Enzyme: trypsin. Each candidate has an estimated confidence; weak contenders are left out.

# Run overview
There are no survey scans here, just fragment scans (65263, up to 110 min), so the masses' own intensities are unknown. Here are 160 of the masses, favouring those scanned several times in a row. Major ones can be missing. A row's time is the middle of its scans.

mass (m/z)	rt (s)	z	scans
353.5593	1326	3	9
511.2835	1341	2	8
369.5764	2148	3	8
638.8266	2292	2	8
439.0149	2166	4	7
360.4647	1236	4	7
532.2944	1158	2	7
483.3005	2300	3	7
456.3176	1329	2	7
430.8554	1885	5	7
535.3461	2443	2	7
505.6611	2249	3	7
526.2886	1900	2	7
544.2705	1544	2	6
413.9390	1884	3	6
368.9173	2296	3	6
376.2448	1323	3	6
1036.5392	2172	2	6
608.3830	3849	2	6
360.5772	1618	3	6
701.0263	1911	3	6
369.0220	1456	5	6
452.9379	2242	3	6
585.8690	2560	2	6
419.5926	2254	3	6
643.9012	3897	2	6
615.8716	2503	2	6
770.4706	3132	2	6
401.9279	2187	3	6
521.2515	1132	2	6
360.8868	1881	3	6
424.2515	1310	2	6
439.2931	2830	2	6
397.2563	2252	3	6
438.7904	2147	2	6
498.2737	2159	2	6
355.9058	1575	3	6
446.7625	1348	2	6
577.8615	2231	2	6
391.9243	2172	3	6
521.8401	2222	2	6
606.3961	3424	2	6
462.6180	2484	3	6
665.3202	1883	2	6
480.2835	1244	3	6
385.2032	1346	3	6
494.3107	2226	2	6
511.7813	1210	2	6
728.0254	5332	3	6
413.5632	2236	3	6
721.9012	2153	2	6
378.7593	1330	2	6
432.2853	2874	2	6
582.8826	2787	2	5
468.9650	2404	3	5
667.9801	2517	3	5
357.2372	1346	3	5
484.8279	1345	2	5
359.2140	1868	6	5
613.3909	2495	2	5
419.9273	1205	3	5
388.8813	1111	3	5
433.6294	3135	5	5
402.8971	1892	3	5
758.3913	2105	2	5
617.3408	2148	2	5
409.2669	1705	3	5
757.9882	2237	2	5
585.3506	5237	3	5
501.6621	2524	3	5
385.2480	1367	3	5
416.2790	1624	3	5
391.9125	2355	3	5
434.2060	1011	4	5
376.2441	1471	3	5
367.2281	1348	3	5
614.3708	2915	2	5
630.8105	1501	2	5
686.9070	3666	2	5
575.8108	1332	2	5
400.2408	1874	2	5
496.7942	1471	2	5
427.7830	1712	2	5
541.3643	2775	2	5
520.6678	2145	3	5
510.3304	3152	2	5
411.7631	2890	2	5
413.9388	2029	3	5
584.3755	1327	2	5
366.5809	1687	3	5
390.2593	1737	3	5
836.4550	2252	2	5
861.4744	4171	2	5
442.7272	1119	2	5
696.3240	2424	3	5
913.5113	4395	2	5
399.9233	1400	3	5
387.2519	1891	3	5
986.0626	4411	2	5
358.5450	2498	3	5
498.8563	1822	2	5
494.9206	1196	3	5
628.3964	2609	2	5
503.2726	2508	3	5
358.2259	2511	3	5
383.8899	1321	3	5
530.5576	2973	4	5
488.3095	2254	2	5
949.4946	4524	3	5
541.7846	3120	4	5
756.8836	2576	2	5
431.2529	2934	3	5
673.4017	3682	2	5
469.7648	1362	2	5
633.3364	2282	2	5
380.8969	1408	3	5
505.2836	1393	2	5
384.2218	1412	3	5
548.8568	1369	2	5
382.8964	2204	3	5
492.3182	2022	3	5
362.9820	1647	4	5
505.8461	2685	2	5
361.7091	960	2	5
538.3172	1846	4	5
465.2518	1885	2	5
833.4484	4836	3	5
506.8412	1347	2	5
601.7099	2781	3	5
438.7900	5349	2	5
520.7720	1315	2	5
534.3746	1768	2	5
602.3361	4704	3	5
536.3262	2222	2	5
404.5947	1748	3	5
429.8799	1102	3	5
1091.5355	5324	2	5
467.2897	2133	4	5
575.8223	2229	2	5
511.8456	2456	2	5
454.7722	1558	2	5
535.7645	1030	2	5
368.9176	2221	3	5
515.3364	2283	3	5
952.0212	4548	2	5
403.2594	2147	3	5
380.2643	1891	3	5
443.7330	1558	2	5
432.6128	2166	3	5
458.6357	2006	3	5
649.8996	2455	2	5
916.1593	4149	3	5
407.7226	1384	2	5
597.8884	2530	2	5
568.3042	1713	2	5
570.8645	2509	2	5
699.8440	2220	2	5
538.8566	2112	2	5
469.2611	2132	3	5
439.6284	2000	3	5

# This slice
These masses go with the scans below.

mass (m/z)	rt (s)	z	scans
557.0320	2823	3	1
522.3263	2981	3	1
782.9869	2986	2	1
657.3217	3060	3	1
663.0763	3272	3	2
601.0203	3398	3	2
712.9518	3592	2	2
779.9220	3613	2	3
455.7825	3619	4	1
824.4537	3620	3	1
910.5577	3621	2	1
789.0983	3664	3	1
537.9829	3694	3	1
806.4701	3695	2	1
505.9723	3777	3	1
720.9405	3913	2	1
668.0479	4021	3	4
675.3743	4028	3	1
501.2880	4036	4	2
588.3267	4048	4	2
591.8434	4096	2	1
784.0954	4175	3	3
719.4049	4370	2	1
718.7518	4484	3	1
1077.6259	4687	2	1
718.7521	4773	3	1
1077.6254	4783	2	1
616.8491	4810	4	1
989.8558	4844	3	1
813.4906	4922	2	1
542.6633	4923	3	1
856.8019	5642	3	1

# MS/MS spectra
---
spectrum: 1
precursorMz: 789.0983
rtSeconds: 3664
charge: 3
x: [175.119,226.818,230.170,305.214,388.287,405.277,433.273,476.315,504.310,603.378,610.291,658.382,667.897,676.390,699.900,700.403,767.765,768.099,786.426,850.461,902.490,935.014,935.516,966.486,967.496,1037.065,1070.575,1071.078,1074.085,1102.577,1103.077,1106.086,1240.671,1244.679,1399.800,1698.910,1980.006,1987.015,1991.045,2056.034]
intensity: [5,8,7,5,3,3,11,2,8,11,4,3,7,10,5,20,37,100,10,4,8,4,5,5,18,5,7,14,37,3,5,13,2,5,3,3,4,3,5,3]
Proposed peptide: [TMTpro]-QAVTM[Oxidation]DK[TMTpro]PFLNAYSR
P(correct): 0.99
Close rivals: none
Explained peaks: 175.119: y1, 610.291: y5, 967.496: y8, 1399.800: y9, 700.403: y9++, 433.273: b1, 504.310: b2, 603.378: b3, 966.486: b6, 699.900: b7++, 935.516: b11++, 1698.910: y12-CH4SO, 902.490: b6-CH4SO, 405.277: a1, 476.315: a2, 767.765: precursor-CH4SO+++, 305.214: whole tag, 768.099: precursor-CH4SO+++ isotope

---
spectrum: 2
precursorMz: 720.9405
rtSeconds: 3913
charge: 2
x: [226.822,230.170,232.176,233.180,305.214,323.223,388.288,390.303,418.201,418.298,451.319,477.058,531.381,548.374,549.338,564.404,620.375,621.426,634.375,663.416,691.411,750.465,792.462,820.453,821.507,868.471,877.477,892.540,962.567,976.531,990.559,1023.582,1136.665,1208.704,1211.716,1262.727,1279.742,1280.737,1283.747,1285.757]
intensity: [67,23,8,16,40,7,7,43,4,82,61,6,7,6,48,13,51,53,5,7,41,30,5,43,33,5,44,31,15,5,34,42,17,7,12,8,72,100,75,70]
Proposed peptide: [TMTpro]-IMAAEGIK[TMTpro]
P(correct): 0.99
Close rivals: none
Explained peaks: 451.319: y1, 564.404: y2, 621.426: y3, 750.465: y4, 821.507: y5, 892.540: y6, 1023.582: y7, 418.298: b1, 549.338: b2, 620.375: b3, 691.411: b4, 820.453: b5, 877.477: b6, 990.559: b7, 390.303: a1, 663.416: a4, 792.462: a5, 962.567: a7, 305.214: whole tag

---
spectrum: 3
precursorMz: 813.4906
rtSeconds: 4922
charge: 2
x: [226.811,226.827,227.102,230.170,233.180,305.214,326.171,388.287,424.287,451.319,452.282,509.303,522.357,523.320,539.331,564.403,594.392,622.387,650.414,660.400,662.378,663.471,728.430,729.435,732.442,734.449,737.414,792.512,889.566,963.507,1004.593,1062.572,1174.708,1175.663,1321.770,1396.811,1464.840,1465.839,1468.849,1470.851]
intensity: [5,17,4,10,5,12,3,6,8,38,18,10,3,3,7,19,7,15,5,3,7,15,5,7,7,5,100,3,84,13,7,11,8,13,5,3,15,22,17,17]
Proposed peptide: [TMTpro]-FGLDPEVLK[TMTpro]
P(correct): 0.99
Close rivals: none
Explained peaks: 451.319: y1, 564.403: y2, 663.471: y3, 792.512: y4, 889.566: y5, 1004.593: y6, 1174.708: y8, 452.282: b1, 509.303: b2, 622.387: b3, 737.414: b4, 963.507: b6, 1062.572: b7, 1175.663: b8, 424.287: a1, 594.392: a3, 227.102: internal PE, 326.171: internal LDP, 305.214: whole tag

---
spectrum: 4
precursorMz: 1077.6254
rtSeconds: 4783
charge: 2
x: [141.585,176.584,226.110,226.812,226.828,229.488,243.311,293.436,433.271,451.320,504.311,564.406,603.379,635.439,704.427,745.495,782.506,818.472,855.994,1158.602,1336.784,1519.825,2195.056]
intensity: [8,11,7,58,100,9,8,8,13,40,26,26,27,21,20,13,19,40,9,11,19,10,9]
Proposed peptide: [TMTpro]-QAVTNPQN[Deamidated]TLFAIK[TMTpro]
P(correct): 0.65
Close rivals: [TMTpro]-QAVTNPQ[Deamidated]NTLFAIK[TMTpro] [0.35]
Explained peaks for the leading candidate: 451.320: y1, 564.406: y2, 635.439: y3, 782.506: y4, 1336.784: y9, 433.271: b1, 504.311: b2, 603.379: b3, 704.427: b4, 818.472: b5, 1158.602: b8, 1519.825: b11

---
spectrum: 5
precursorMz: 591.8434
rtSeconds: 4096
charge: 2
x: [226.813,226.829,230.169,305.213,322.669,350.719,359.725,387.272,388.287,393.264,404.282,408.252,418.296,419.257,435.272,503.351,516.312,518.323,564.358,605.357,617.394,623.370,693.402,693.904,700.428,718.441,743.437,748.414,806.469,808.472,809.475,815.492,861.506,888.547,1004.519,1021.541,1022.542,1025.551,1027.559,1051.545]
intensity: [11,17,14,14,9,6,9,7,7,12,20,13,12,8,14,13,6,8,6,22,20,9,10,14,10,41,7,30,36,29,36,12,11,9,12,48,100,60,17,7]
Proposed peptide: no confident match

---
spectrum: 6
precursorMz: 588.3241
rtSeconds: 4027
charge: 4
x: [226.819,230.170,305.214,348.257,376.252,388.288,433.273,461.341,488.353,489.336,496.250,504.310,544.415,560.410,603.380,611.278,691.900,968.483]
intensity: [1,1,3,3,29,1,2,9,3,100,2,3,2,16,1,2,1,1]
Against scan 1, this peptide measures about 15.01 Da lighter. The peaks in common include that scan's b1, b2 and b3.
Proposed peptide: [TMTpro]-QAVTMDK[TMTpro]PFLN[Deamidated]AYSR
P(correct): 0.90
Close rivals: none
Explained peaks: 496.250: y4, 611.278: y5, 968.483: y8, 433.273: b1, 504.310: b2, 603.380: b3, 691.900: b7++, 305.214: whole tag

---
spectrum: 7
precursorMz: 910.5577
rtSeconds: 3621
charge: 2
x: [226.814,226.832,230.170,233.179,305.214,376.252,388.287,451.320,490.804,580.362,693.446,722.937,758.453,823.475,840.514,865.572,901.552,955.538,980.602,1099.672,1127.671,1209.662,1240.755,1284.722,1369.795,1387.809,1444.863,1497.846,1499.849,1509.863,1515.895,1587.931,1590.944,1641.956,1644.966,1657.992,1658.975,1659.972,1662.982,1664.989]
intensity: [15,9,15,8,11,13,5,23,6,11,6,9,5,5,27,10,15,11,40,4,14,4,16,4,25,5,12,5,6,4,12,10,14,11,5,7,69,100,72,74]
Proposed peptide: [TMTpro]-AGK[TMTpro]DFLEK[TMTpro]
P(correct): 0.99
Close rivals: none
Explained peaks: 451.320: y1, 580.362: y2, 693.446: y3, 840.514: y4, 955.538: y5, 1444.863: y7, 722.937: y7++, 376.252: b1, 865.572: b3, 980.602: b4, 490.804: b4++, 1127.671: b5, 1240.755: b6, 1369.795: b7, 1099.672: a5, 901.552: precursor-H2O++, 305.214: whole tag

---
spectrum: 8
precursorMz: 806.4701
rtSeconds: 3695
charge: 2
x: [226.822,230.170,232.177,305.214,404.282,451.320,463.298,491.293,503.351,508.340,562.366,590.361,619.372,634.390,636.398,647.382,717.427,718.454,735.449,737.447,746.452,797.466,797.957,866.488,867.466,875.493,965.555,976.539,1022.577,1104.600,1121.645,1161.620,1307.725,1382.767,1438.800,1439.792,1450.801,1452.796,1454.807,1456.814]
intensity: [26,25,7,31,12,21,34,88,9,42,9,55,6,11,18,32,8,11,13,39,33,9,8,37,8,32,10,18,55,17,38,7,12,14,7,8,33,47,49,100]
Proposed peptide: [TMTpro]-WVGVETQGK[TMTpro]
P(correct): 0.99
Close rivals: none
Explained peaks: 451.320: y1, 508.340: y2, 636.398: y3, 737.447: y4, 866.488: y5, 965.555: y6, 1022.577: y7, 1121.645: y8, 491.293: b1, 590.361: b2, 647.382: b3, 746.452: b4, 875.493: b5, 976.539: b6, 1104.600: b7, 1161.620: b8, 619.372: y3-NH3, 463.298: a1, 562.366: a2, 718.454: a4, 797.466: precursor-H2O++, 797.957: precursor-NH3++, 305.214: whole tag

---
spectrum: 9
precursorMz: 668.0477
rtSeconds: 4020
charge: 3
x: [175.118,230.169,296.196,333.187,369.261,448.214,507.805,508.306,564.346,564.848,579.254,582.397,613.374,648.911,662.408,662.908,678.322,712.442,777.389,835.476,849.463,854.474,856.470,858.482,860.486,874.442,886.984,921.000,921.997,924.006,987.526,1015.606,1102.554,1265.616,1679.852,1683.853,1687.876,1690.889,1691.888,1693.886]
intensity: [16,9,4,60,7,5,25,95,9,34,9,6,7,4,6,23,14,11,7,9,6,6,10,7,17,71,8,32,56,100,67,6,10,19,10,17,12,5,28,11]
Proposed peptide: [TMTpro]-K[TMTpro]YDIPVVMDSAR
P(correct): 0.99
Close rivals: none
Explained peaks: 175.118: y1, 333.187: y3, 448.214: y4, 579.254: y5, 678.322: y6, 777.389: y7, 874.442: y8, 987.526: y9, 1102.554: y10, 1265.616: y11, 369.261: b1++, 1015.606: b3, 508.306: b3++, 564.848: b4++, 613.374: b5++, 662.908: b6++, 712.442: b7++, 835.476: b9++, 296.196: internal PVV

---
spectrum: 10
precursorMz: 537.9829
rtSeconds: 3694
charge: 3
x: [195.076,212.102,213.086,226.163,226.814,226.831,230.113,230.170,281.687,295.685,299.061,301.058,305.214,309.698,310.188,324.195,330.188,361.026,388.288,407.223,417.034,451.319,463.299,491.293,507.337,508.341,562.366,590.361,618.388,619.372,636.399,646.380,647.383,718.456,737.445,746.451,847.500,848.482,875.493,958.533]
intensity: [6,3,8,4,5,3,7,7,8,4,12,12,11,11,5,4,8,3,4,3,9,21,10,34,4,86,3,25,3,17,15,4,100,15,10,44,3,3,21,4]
The same neutral mass as scan 8, at another charge and at about the same time. Recurring here: that scan's b2, b3, b4, b5, y1, y2, y3 and y4.
Proposed peptide: [TMTpro]-WVGVETQGK[TMTpro]
P(correct): 0.99
Close rivals: none
Explained peaks: 451.319: y1, 226.163: y1++, 508.341: y2, 636.399: y3, 737.445: y4, 491.293: b1, 590.361: b2, 647.383: b3, 746.451: b4, 875.493: b5, 618.388: y3-H2O, 619.372: y3-NH3, 310.188: y3-NH3++, 848.482: y5-H2O, 958.533: b6-H2O, 463.299: a1, 562.366: a2, 718.456: a4, 847.500: a5, 212.102: internal TQ-H2O, 230.113: internal TQ, 305.214: whole tag

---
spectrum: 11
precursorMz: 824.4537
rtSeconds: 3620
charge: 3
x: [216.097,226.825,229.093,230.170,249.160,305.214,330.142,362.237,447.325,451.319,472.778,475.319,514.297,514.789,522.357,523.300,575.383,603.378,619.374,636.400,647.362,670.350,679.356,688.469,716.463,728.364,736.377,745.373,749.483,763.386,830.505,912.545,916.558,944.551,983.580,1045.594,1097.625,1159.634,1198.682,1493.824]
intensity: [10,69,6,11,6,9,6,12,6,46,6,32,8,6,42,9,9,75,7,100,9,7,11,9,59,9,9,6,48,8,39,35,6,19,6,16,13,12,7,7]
Proposed peptide: [TMTpro]-GIQINNTNNTGGAYINAK[TMTpro]
P(correct): 0.99
Close rivals: none
Explained peaks: 451.319: y1, 522.357: y2, 636.400: y3, 749.483: y4, 912.545: y5, 983.580: y6, 1097.625: y8, 1198.682: y9, 362.237: b1, 475.319: b2, 603.378: b3, 716.463: b4, 830.505: b5, 944.551: b6, 1045.594: b7, 1159.634: b8, 619.374: y3-NH3, 447.325: a2, 575.383: a3, 688.469: a4, 916.558: a6, 216.097: internal NT, 229.093: internal NN, 330.142: internal NNT, 305.214: whole tag

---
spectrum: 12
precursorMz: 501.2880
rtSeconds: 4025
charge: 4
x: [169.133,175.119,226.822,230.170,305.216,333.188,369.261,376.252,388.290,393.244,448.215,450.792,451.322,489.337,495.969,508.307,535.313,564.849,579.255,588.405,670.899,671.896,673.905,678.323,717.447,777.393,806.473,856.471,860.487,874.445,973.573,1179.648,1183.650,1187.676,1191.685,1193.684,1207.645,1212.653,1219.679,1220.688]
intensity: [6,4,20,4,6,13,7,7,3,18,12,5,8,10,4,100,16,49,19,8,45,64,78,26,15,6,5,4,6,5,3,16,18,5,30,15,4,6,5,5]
Same neutral mass as scan 9, at another charge and at about the same time. Recurring here: that scan's b4++, y1, y3, y4, y5, y6, y7 and y8.
Proposed peptide: [TMTpro]-K[TMTpro]YDIPVVMDSAR
P(correct): 0.99
Close rivals: none
Explained peaks: 175.119: y1, 333.188: y3, 448.215: y4, 579.255: y5, 678.323: y6, 777.393: y7, 874.445: y8, 369.261: b1++, 450.792: b2++, 508.307: b3++, 564.849: b4++, 305.216: whole tag

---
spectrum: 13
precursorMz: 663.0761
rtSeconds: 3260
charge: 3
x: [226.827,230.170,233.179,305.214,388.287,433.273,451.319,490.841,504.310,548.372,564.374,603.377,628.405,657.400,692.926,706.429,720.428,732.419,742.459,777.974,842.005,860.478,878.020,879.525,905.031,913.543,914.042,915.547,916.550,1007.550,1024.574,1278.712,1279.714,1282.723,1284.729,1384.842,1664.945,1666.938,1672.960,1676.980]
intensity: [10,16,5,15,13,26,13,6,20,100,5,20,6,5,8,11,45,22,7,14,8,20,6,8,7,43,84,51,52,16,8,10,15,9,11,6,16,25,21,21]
Proposed peptide: [TMTpro]-QAVEQFK[TMTpro]PK[TMTpro]
P(correct): 0.99
Close rivals: none
Explained peaks: 451.319: y1, 548.372: y2, 490.841: y3++, 564.374: y4++, 628.405: y5++, 1384.842: y6, 692.926: y6++, 742.459: y7++, 777.974: y8++, 433.273: b1, 504.310: b2, 603.377: b3, 732.419: b4, 860.478: b5, 1007.550: b6, 720.428: b7++, 657.400: precursor-NH3+++, 305.214: whole tag

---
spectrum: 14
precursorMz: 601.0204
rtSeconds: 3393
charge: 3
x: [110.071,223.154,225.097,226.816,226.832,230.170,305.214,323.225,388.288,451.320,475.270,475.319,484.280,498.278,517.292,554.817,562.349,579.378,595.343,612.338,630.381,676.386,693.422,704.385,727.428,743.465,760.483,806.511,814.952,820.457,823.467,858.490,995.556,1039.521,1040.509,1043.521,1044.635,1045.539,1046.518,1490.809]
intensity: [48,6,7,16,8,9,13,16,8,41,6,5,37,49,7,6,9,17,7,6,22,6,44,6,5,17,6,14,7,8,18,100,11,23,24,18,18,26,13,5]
Proposed peptide: [TMTpro]-Q[Ammonia-loss]TLIDHLNQK[TMTpro]
P(correct): 0.75
Close rivals: none
Explained peaks: 451.320: y1, 579.378: y2, 693.422: y3, 806.511: y4, 517.292: b2, 630.381: b3, 743.465: b4, 858.490: b5, 995.556: b6, 498.278: b6++, 554.817: b7++, 562.349: y2-NH3, 676.386: y3-NH3, 595.343: precursor-NH3+++, 110.071: imm(H), 305.214: whole tag

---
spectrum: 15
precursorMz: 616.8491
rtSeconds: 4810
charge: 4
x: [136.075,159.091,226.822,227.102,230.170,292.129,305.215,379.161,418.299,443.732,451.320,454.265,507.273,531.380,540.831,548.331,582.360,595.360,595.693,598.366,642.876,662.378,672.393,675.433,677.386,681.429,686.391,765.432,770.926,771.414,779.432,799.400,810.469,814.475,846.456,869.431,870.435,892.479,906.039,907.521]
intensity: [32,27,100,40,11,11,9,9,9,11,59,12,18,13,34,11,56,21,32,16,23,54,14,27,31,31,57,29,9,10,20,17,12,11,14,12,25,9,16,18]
Proposed peptide: [TMTpro]-VEDK[TMTpro]FGSWPEVMK[TMTpro]
P(correct): 0.99
Close rivals: none
Explained peaks: 451.320: y1, 582.360: y2, 681.429: y3, 810.469: y4, 907.521: y5, 454.265: y5++, 540.831: b4++, 642.876: b6++, 686.391: b7++, 779.432: b8++, 892.479: b10++, 677.386: b7-H2O++, 227.102: internal PE, 292.129: internal FGS, 159.091: imm(W), 305.215: whole tag

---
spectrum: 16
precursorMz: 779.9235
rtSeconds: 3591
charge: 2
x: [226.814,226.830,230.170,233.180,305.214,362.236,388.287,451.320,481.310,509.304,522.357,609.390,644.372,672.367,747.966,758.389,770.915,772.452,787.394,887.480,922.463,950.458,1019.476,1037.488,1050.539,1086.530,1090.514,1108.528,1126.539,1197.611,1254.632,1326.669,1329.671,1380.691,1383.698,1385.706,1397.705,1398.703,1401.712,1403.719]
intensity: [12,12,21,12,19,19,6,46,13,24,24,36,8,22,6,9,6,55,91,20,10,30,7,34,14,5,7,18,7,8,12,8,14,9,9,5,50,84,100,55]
Proposed peptide: [TMTpro]-GFYDYSAK[TMTpro]
P(correct): 0.99
Close rivals: none
Explained peaks: 451.320: y1, 522.357: y2, 609.390: y3, 772.452: y4, 887.480: y5, 1050.539: y6, 1197.611: y7, 362.236: b1, 509.304: b2, 672.367: b3, 787.394: b4, 950.458: b5, 1037.488: b6, 1108.528: b7, 1019.476: b6-H2O, 1090.514: b7-H2O, 481.310: a2, 644.372: a3, 922.463: a5, 770.915: precursor-H2O++, 305.214: whole tag

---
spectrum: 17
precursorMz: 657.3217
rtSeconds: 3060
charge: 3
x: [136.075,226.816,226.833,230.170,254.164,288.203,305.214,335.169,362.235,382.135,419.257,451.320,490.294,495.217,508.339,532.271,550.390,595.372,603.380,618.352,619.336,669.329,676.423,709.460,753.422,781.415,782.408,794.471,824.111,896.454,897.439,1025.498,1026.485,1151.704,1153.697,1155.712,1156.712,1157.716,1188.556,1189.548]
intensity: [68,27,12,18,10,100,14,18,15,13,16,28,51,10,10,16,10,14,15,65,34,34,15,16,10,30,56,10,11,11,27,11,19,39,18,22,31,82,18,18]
Proposed peptide: [TMTpro]-GQQYYEN[Deamidated]LHEDIR
P(correct): 0.98
Close rivals: none
Explained peaks: 288.203: y2, 532.271: y4, 669.329: y5, 335.169: y5++, 782.408: y6, 897.439: y7, 1026.485: y8, 1189.548: y9, 362.235: b1, 490.294: b2, 618.352: b3, 781.415: b4, 1188.556: b7, 753.422: a4, 382.135: internal HED, 495.217: internal EN[Deamidated]LH, 136.075: imm(Y), 305.214: whole tag

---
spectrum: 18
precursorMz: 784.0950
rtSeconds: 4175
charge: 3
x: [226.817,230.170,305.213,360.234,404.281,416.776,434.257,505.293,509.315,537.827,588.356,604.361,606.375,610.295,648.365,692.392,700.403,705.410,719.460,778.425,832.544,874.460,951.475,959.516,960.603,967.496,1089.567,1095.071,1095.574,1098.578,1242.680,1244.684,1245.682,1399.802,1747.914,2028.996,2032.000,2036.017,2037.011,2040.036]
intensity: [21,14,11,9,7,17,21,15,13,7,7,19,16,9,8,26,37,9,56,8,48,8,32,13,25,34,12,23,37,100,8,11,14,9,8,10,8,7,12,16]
Against scan 1, the neutral mass is about 15.01 Da lighter. The peaks in common include scan 1's y5, y8, y9 and y9++. Moved by the same mass, divided by the ion's charge: scan 1's b6 to 951.475, b7++ to 692.392.
Proposed peptide: [TMTpro]-Q[Deamidated]AVTMDK[TMTpro]PFLNAYSR
P(correct): 0.99
Close rivals: none
Explained peaks: 610.295: y5, 967.496: y8, 1399.802: y9, 700.403: y9++, 434.257: b1, 505.293: b2, 604.361: b3, 705.410: b4, 951.475: b6, 692.392: b7++, 778.425: precursor-NH3+++, 305.213: whole tag

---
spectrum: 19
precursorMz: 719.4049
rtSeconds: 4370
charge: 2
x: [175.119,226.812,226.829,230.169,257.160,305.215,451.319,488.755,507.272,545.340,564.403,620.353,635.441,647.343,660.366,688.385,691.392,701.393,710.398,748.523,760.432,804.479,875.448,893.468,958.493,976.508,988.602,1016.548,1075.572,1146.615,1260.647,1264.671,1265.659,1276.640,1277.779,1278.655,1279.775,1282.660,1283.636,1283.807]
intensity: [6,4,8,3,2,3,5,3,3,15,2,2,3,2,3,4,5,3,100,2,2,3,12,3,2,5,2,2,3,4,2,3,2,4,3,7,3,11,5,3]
Proposed peptide: [TMTpro]-TGW[Oxidation]LDTVAVR
P(correct): 0.35
Close rivals: none
Explained peaks: 175.119: y1, 545.340: y5, 660.366: y6, 893.468: b5, 257.160: y2-NH3, 958.493: y8-NH3, 647.343: b3-H2O, 760.432: b4-H2O, 875.448: b5-H2O, 976.508: b6-H2O, 1075.572: b7-H2O, 1146.615: b8-H2O, 710.398: precursor-H2O++, 305.215: whole tag

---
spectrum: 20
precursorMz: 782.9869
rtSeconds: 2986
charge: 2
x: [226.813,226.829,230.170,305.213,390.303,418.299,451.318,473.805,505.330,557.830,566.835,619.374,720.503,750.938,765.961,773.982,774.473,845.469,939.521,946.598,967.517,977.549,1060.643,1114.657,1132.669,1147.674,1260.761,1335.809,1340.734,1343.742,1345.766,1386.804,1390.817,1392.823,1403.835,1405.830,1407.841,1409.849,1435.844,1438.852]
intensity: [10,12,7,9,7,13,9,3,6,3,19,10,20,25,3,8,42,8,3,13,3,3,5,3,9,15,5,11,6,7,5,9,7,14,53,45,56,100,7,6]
Proposed peptide: [TMTpro]-LSNPELRK[TMTpro]
P(correct): 0.98
Close rivals: none
Explained peaks: 451.318: y1, 720.503: y3, 946.598: y5, 473.805: y5++, 1060.643: y6, 1147.674: y7, 418.299: b1, 505.330: b2, 619.374: b3, 845.469: b5, 1114.657: b7, 557.830: b7++, 390.303: a1, 773.982: precursor-H2O++, 774.473: precursor-NH3++, 305.213: whole tag

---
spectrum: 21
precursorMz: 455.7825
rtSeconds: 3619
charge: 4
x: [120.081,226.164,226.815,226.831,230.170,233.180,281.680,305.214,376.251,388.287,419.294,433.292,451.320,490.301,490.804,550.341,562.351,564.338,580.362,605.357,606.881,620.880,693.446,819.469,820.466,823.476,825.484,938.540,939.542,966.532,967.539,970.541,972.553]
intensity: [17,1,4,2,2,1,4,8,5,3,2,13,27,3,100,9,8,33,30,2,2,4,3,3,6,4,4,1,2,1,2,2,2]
Same neutral mass as scan 7, at another charge and at about the same time. Shared peaks include that scan's b1, b4++, y1, y2 and y3.
Proposed peptide: [TMTpro]-AGK[TMTpro]DFLEK[TMTpro]
P(correct): 0.99
Close rivals: none
Explained peaks: 451.320: y1, 226.164: y1++, 580.362: y2, 693.446: y3, 376.251: b1, 433.292: b3++, 490.804: b4++, 564.338: b5++, 620.880: b6++, 562.351: y2-H2O, 281.680: y2-H2O++, 605.357: internal GK[TMTpro]D, 120.081: imm(F), 305.214: whole tag

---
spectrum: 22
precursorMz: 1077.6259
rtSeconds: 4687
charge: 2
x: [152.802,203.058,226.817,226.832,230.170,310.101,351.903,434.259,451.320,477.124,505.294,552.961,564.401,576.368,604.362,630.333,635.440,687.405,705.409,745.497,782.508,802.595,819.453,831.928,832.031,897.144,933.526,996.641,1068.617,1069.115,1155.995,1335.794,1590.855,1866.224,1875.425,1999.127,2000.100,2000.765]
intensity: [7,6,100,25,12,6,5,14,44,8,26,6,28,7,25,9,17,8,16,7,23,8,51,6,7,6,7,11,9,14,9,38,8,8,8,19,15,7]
Proposed peptide: [TMTpro]-Q[Deamidated]AVTNPQNTLFAIK[TMTpro]
P(correct): 0.99
Close rivals: none
Explained peaks: 451.320: y1, 564.401: y2, 635.440: y3, 782.508: y4, 996.641: y6, 1335.794: y9, 434.259: b1, 505.294: b2, 604.362: b3, 705.409: b4, 819.453: b5, 1590.855: b12, 687.405: b4-H2O, 576.368: a3, 1068.617: precursor-H2O++, 1069.115: precursor-NH3++

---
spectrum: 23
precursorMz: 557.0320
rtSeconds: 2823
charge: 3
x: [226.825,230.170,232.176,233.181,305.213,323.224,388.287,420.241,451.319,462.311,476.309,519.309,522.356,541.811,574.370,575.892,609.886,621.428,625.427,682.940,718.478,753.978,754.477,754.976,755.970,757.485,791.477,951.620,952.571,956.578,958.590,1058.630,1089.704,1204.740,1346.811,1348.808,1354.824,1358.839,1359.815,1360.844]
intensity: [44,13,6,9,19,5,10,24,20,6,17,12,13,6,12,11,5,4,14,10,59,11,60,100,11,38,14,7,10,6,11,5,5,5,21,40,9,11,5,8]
Proposed peptide: [TMTpro]-DVK[TMTpro]PVAK[TMTpro]
P(correct): 0.99
Close rivals: none
Explained peaks: 451.319: y1, 522.356: y2, 621.428: y3, 718.478: y4, 575.892: y5++, 625.427: y6++, 420.241: b1, 519.309: b2, 476.309: b3++, 574.370: b5++, 609.886: b6++, 305.213: whole tag

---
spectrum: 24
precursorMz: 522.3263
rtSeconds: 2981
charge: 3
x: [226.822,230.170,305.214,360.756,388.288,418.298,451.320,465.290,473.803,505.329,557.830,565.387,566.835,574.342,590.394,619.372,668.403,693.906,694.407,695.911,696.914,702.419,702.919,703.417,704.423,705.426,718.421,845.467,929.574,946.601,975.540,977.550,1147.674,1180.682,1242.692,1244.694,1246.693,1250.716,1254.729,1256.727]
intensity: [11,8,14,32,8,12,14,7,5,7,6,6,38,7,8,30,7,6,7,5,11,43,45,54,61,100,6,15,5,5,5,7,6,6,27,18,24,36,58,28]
Same neutral mass as scan 20, at another charge and at about the same time. Shared peaks include that scan's b2, b3, b5, b7++, y1, y5, y5++ and y7.
Proposed peptide: [TMTpro]-LSNPELRK[TMTpro]
P(correct): 0.99
Close rivals: none
Explained peaks: 451.320: y1, 360.756: y3++, 946.601: y5, 473.803: y5++, 1147.674: y7, 574.342: y7++, 418.298: b1, 505.329: b2, 619.372: b3, 845.467: b5, 557.830: b7++, 590.394: y2-NH3, 929.574: y5-NH3, 465.290: y5-NH3++, 305.214: whole tag

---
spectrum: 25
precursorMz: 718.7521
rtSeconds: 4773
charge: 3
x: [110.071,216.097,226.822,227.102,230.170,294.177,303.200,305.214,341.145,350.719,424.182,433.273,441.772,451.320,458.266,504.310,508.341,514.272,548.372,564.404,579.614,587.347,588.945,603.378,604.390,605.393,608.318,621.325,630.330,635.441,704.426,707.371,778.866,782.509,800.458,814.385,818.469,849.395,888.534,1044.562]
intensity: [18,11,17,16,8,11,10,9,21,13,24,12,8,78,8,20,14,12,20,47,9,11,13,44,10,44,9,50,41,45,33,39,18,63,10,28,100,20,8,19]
Same neutral mass as scan 22, at another charge. A modification may sit on another residue here, which would move the fragments between the two sites. Recurring here: that scan's y1, y2, y3 and y4.
Proposed peptide: [TMTpro]-QAVTNPQ[Deamidated]NTLFAIK[TMTpro]
P(correct): 0.90
Close rivals: [TMTpro]-QAVTNPQN[Deamidated]TLFAIK[TMTpro] [0.05]
Explained peaks for the leading candidate: 451.320: y1, 564.404: y2, 635.441: y3, 782.509: y4, 433.273: b1, 504.310: b2, 603.378: b3, 704.426: b4, 818.469: b5, 1044.562: b7, 800.458: b5-H2O, 216.097: internal TN, 227.102: internal PQ[Deamidated], 341.145: internal NPQ[Deamidated], 305.214: whole tag

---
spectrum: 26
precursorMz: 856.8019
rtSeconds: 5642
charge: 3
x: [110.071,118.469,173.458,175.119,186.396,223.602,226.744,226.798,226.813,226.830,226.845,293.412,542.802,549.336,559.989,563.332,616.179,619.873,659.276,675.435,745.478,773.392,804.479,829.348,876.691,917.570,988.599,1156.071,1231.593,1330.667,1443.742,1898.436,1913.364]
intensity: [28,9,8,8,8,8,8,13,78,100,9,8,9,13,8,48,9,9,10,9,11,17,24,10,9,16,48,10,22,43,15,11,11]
Proposed peptide: [TMTpro]-VAVTELAHIVDETLAANNLDR
P(correct): 0.90
Close rivals: none
Explained peaks: 175.119: y1, 773.392: y7, 1231.593: y11, 1330.667: y12, 1443.742: y13, 675.435: b4, 804.479: b5, 917.570: b6, 988.599: b7, 563.332: b8++, 619.873: b9++, 110.071: imm(H)

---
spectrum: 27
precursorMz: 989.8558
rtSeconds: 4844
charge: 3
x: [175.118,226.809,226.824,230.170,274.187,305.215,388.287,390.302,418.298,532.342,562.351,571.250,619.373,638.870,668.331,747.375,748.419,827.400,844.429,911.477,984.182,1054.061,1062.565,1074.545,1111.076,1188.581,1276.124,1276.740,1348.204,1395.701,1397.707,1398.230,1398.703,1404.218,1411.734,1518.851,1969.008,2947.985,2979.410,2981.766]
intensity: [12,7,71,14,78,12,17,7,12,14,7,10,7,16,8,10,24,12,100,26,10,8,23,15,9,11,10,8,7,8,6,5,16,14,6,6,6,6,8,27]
Proposed peptide: [TMTpro]-LNSEYYNFNLEK[TMTpro]PPFNDVR
P(correct): 0.99
Close rivals: none
Explained peaks: 175.118: y1, 274.187: y2, 747.375: y6, 844.429: y7, 1276.740: y8, 638.870: y8++, 1518.851: y10, 418.298: b1, 532.342: b2, 619.373: b3, 748.419: b4, 911.477: b5, 1074.545: b6, 1188.581: b7, 1062.565: b12++, 827.400: y7-NH3, 1054.061: b12-NH3++, 390.302: a1, 984.182: precursor-NH3+++, 562.351: internal EK[TMTpro], 571.250: internal PPFND, 305.215: whole tag

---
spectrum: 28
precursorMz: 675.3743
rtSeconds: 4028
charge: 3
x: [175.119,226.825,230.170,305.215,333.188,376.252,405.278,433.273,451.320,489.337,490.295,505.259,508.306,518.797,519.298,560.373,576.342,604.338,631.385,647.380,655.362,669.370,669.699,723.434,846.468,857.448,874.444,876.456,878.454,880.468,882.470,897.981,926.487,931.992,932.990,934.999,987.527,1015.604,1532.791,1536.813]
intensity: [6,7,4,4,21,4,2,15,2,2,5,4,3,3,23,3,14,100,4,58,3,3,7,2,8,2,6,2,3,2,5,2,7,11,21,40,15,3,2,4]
Proposed peptide: [TMTpro]-K[TMTpro]YDIPVVMDSAR with a sodium ion in place of a proton (+21.982 Da); the site is not settled
P(correct): 0.40
Close rivals: none
Explained peaks: 175.119: y1, 333.188: y3, 874.444: y8, 987.527: y9, 519.298: b3++, 723.434: b7++, 846.468: b9++, 669.370: precursor-H2O+++, 669.699: precursor-NH3+++, 305.215: whole tag

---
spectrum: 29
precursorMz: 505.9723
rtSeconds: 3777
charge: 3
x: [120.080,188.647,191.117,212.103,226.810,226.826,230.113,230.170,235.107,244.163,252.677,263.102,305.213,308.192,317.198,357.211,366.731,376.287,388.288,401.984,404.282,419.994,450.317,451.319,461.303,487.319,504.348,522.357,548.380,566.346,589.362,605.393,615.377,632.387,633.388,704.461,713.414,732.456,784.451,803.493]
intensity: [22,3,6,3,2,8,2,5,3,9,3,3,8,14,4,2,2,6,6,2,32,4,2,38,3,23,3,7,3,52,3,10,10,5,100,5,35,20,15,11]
Proposed peptide: [TMTpro]-VTQVAFDK[TMTpro]
P(correct): 0.99
Close rivals: none
Explained peaks: 451.319: y1, 566.346: y2, 713.414: y3, 357.211: y3++, 784.451: y4, 404.282: b1, 633.388: b3, 732.456: b4, 803.493: b5, 487.319: b2-H2O, 615.377: b3-H2O, 376.287: a1, 605.393: a3, 704.461: a4, 212.103: internal TQ-H2O, 230.113: internal TQ, 235.107: internal FD-CO, 263.102: internal FD, 120.080: imm(F), 305.213: whole tag

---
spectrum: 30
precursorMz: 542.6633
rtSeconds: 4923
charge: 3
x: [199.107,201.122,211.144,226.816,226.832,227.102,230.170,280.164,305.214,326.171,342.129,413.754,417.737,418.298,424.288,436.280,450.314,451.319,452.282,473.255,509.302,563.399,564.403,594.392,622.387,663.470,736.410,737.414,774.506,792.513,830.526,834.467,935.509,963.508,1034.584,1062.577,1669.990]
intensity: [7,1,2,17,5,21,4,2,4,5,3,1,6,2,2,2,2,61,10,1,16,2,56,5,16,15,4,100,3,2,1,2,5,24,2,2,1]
The same neutral mass as scan 3, at another charge and at about the same time. Shared peaks include that scan's b3, b4, b6, b7, y1, y2, y3 and y4.
Proposed peptide: [TMTpro]-FGLDPEVLK[TMTpro]
P(correct): 0.99
Close rivals: none
Explained peaks: 451.319: y1, 564.403: y2, 663.470: y3, 792.513: y4, 452.282: b1, 509.302: b2, 622.387: b3, 737.414: b4, 834.467: b5, 963.508: b6, 1062.577: b7, 774.506: y4-H2O, 436.280: y5-H2O++, 424.288: a1, 594.392: a3, 935.509: a6, 1034.584: a7, 199.107: internal PE-CO, 227.102: internal PE, 326.171: internal LDP, 342.129: internal DPE, 305.214: whole tag

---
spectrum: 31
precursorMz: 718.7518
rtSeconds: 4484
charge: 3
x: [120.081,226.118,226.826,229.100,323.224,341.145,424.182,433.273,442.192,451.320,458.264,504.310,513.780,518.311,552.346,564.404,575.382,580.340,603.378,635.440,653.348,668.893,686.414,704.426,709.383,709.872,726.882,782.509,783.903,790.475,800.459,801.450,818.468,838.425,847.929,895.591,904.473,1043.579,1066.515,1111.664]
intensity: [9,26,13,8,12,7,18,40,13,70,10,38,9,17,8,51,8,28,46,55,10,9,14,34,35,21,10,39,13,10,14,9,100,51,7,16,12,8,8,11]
Same precursor as scan 25, but 5 min earlier. A modification may sit on another residue here, which would move the fragments between the two sites. The peaks in common include that scan's b2, b3, b4, b5, y1, y2, y3 and y4.
Proposed peptide: [TMTpro]-QAVTNPQN[Deamidated]TLFAIK[TMTpro]
P(correct): 0.95
Close rivals: none
Explained peaks: 451.320: y1, 564.404: y2, 635.440: y3, 782.509: y4, 895.591: y5, 1111.664: y7, 668.893: y9++, 433.273: b1, 504.310: b2, 603.378: b3, 704.426: b4, 818.468: b5, 1043.579: b7, 686.414: b4-H2O, 800.459: b5-H2O, 575.382: a3, 790.475: a5, 226.118: internal PQ, 341.145: internal PQN[Deamidated], 442.192: internal PQN[Deamidated]T, 120.081: imm(F)

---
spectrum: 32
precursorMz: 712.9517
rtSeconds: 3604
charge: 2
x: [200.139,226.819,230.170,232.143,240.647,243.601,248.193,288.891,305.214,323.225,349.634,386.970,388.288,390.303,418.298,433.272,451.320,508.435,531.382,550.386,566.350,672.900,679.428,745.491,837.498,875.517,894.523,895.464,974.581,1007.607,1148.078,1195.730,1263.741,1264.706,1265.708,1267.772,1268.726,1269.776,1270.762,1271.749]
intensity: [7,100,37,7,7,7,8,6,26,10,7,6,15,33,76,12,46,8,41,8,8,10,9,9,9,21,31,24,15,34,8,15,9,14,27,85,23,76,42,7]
Proposed peptide: [TMTpro]-ILQSEVK[TMTpro]
P(correct): 0.25
Close rivals: [TMTpro]-LLQSEVK[TMTpro] [0.25]
Explained peaks for the leading candidate: 451.320: y1, 550.386: y2, 679.428: y3, 894.523: y5, 1007.607: y6, 418.298: b1, 531.382: b2, 875.517: b5, 974.581: b6, 390.303: a1, 305.214: whole tag

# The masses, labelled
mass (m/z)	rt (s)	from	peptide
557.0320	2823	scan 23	[TMTpro]-DVK[TMTpro]PVAK[TMTpro]
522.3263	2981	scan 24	[TMTpro]-LSNPELRK[TMTpro]
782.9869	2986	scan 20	[TMTpro]-LSNPELRK[TMTpro]
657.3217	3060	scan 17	[TMTpro]-GQQYYEN[Deamidated]LHEDIR
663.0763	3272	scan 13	[TMTpro]-QAVEQFK[TMTpro]PK[TMTpro]
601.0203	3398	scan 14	[TMTpro]-Q[Ammonia-loss]TLIDHLNQK[TMTpro] (uncertain)
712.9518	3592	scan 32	[TMTpro]-ILQSEVK[TMTpro] (only a guess)
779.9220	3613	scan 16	[TMTpro]-GFYDYSAK[TMTpro]
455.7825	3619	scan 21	[TMTpro]-AGK[TMTpro]DFLEK[TMTpro]
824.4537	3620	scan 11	[TMTpro]-GIQINNTNNTGGAYINAK[TMTpro]
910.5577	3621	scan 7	[TMTpro]-AGK[TMTpro]DFLEK[TMTpro]
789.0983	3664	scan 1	[TMTpro]-QAVTM[Oxidation]DK[TMTpro]PFLNAYSR
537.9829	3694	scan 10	[TMTpro]-WVGVETQGK[TMTpro]
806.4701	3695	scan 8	[TMTpro]-WVGVETQGK[TMTpro]
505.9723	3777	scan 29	[TMTpro]-VTQVAFDK[TMTpro]
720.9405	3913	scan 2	[TMTpro]-IMAAEGIK[TMTpro]
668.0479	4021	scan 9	[TMTpro]-K[TMTpro]YDIPVVMDSAR
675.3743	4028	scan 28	[TMTpro]-K[TMTpro]YDIPVVMDSAR with a sodium ion in place of a proton (+21.982 Da); the site is not settled (only a guess)
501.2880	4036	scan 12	[TMTpro]-K[TMTpro]YDIPVVMDSAR
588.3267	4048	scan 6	[TMTpro]-QAVTMDK[TMTpro]PFLN[Deamidated]AYSR
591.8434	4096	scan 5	unassigned
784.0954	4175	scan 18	[TMTpro]-Q[Deamidated]AVTMDK[TMTpro]PFLNAYSR
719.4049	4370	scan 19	[TMTpro]-TGW[Oxidation]LDTVAVR (only a guess)
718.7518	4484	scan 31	[TMTpro]-QAVTNPQN[Deamidated]TLFAIK[TMTpro]
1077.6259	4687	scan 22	[TMTpro]-Q[Deamidated]AVTNPQNTLFAIK[TMTpro]
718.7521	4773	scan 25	[TMTpro]-QAVTNPQ[Deamidated]NTLFAIK[TMTpro] (site uncertain)
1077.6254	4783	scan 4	[TMTpro]-QAVTNPQN[Deamidated]TLFAIK[TMTpro] (site uncertain)
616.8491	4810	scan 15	[TMTpro]-VEDK[TMTpro]FGSWPEVMK[TMTpro]
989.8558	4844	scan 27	[TMTpro]-LNSEYYNFNLEK[TMTpro]PPFNDVR
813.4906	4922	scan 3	[TMTpro]-FGLDPEVLK[TMTpro]
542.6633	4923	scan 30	[TMTpro]-FGLDPEVLK[TMTpro]
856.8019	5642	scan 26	[TMTpro]-VAVTELAHIVDETLAANNLDR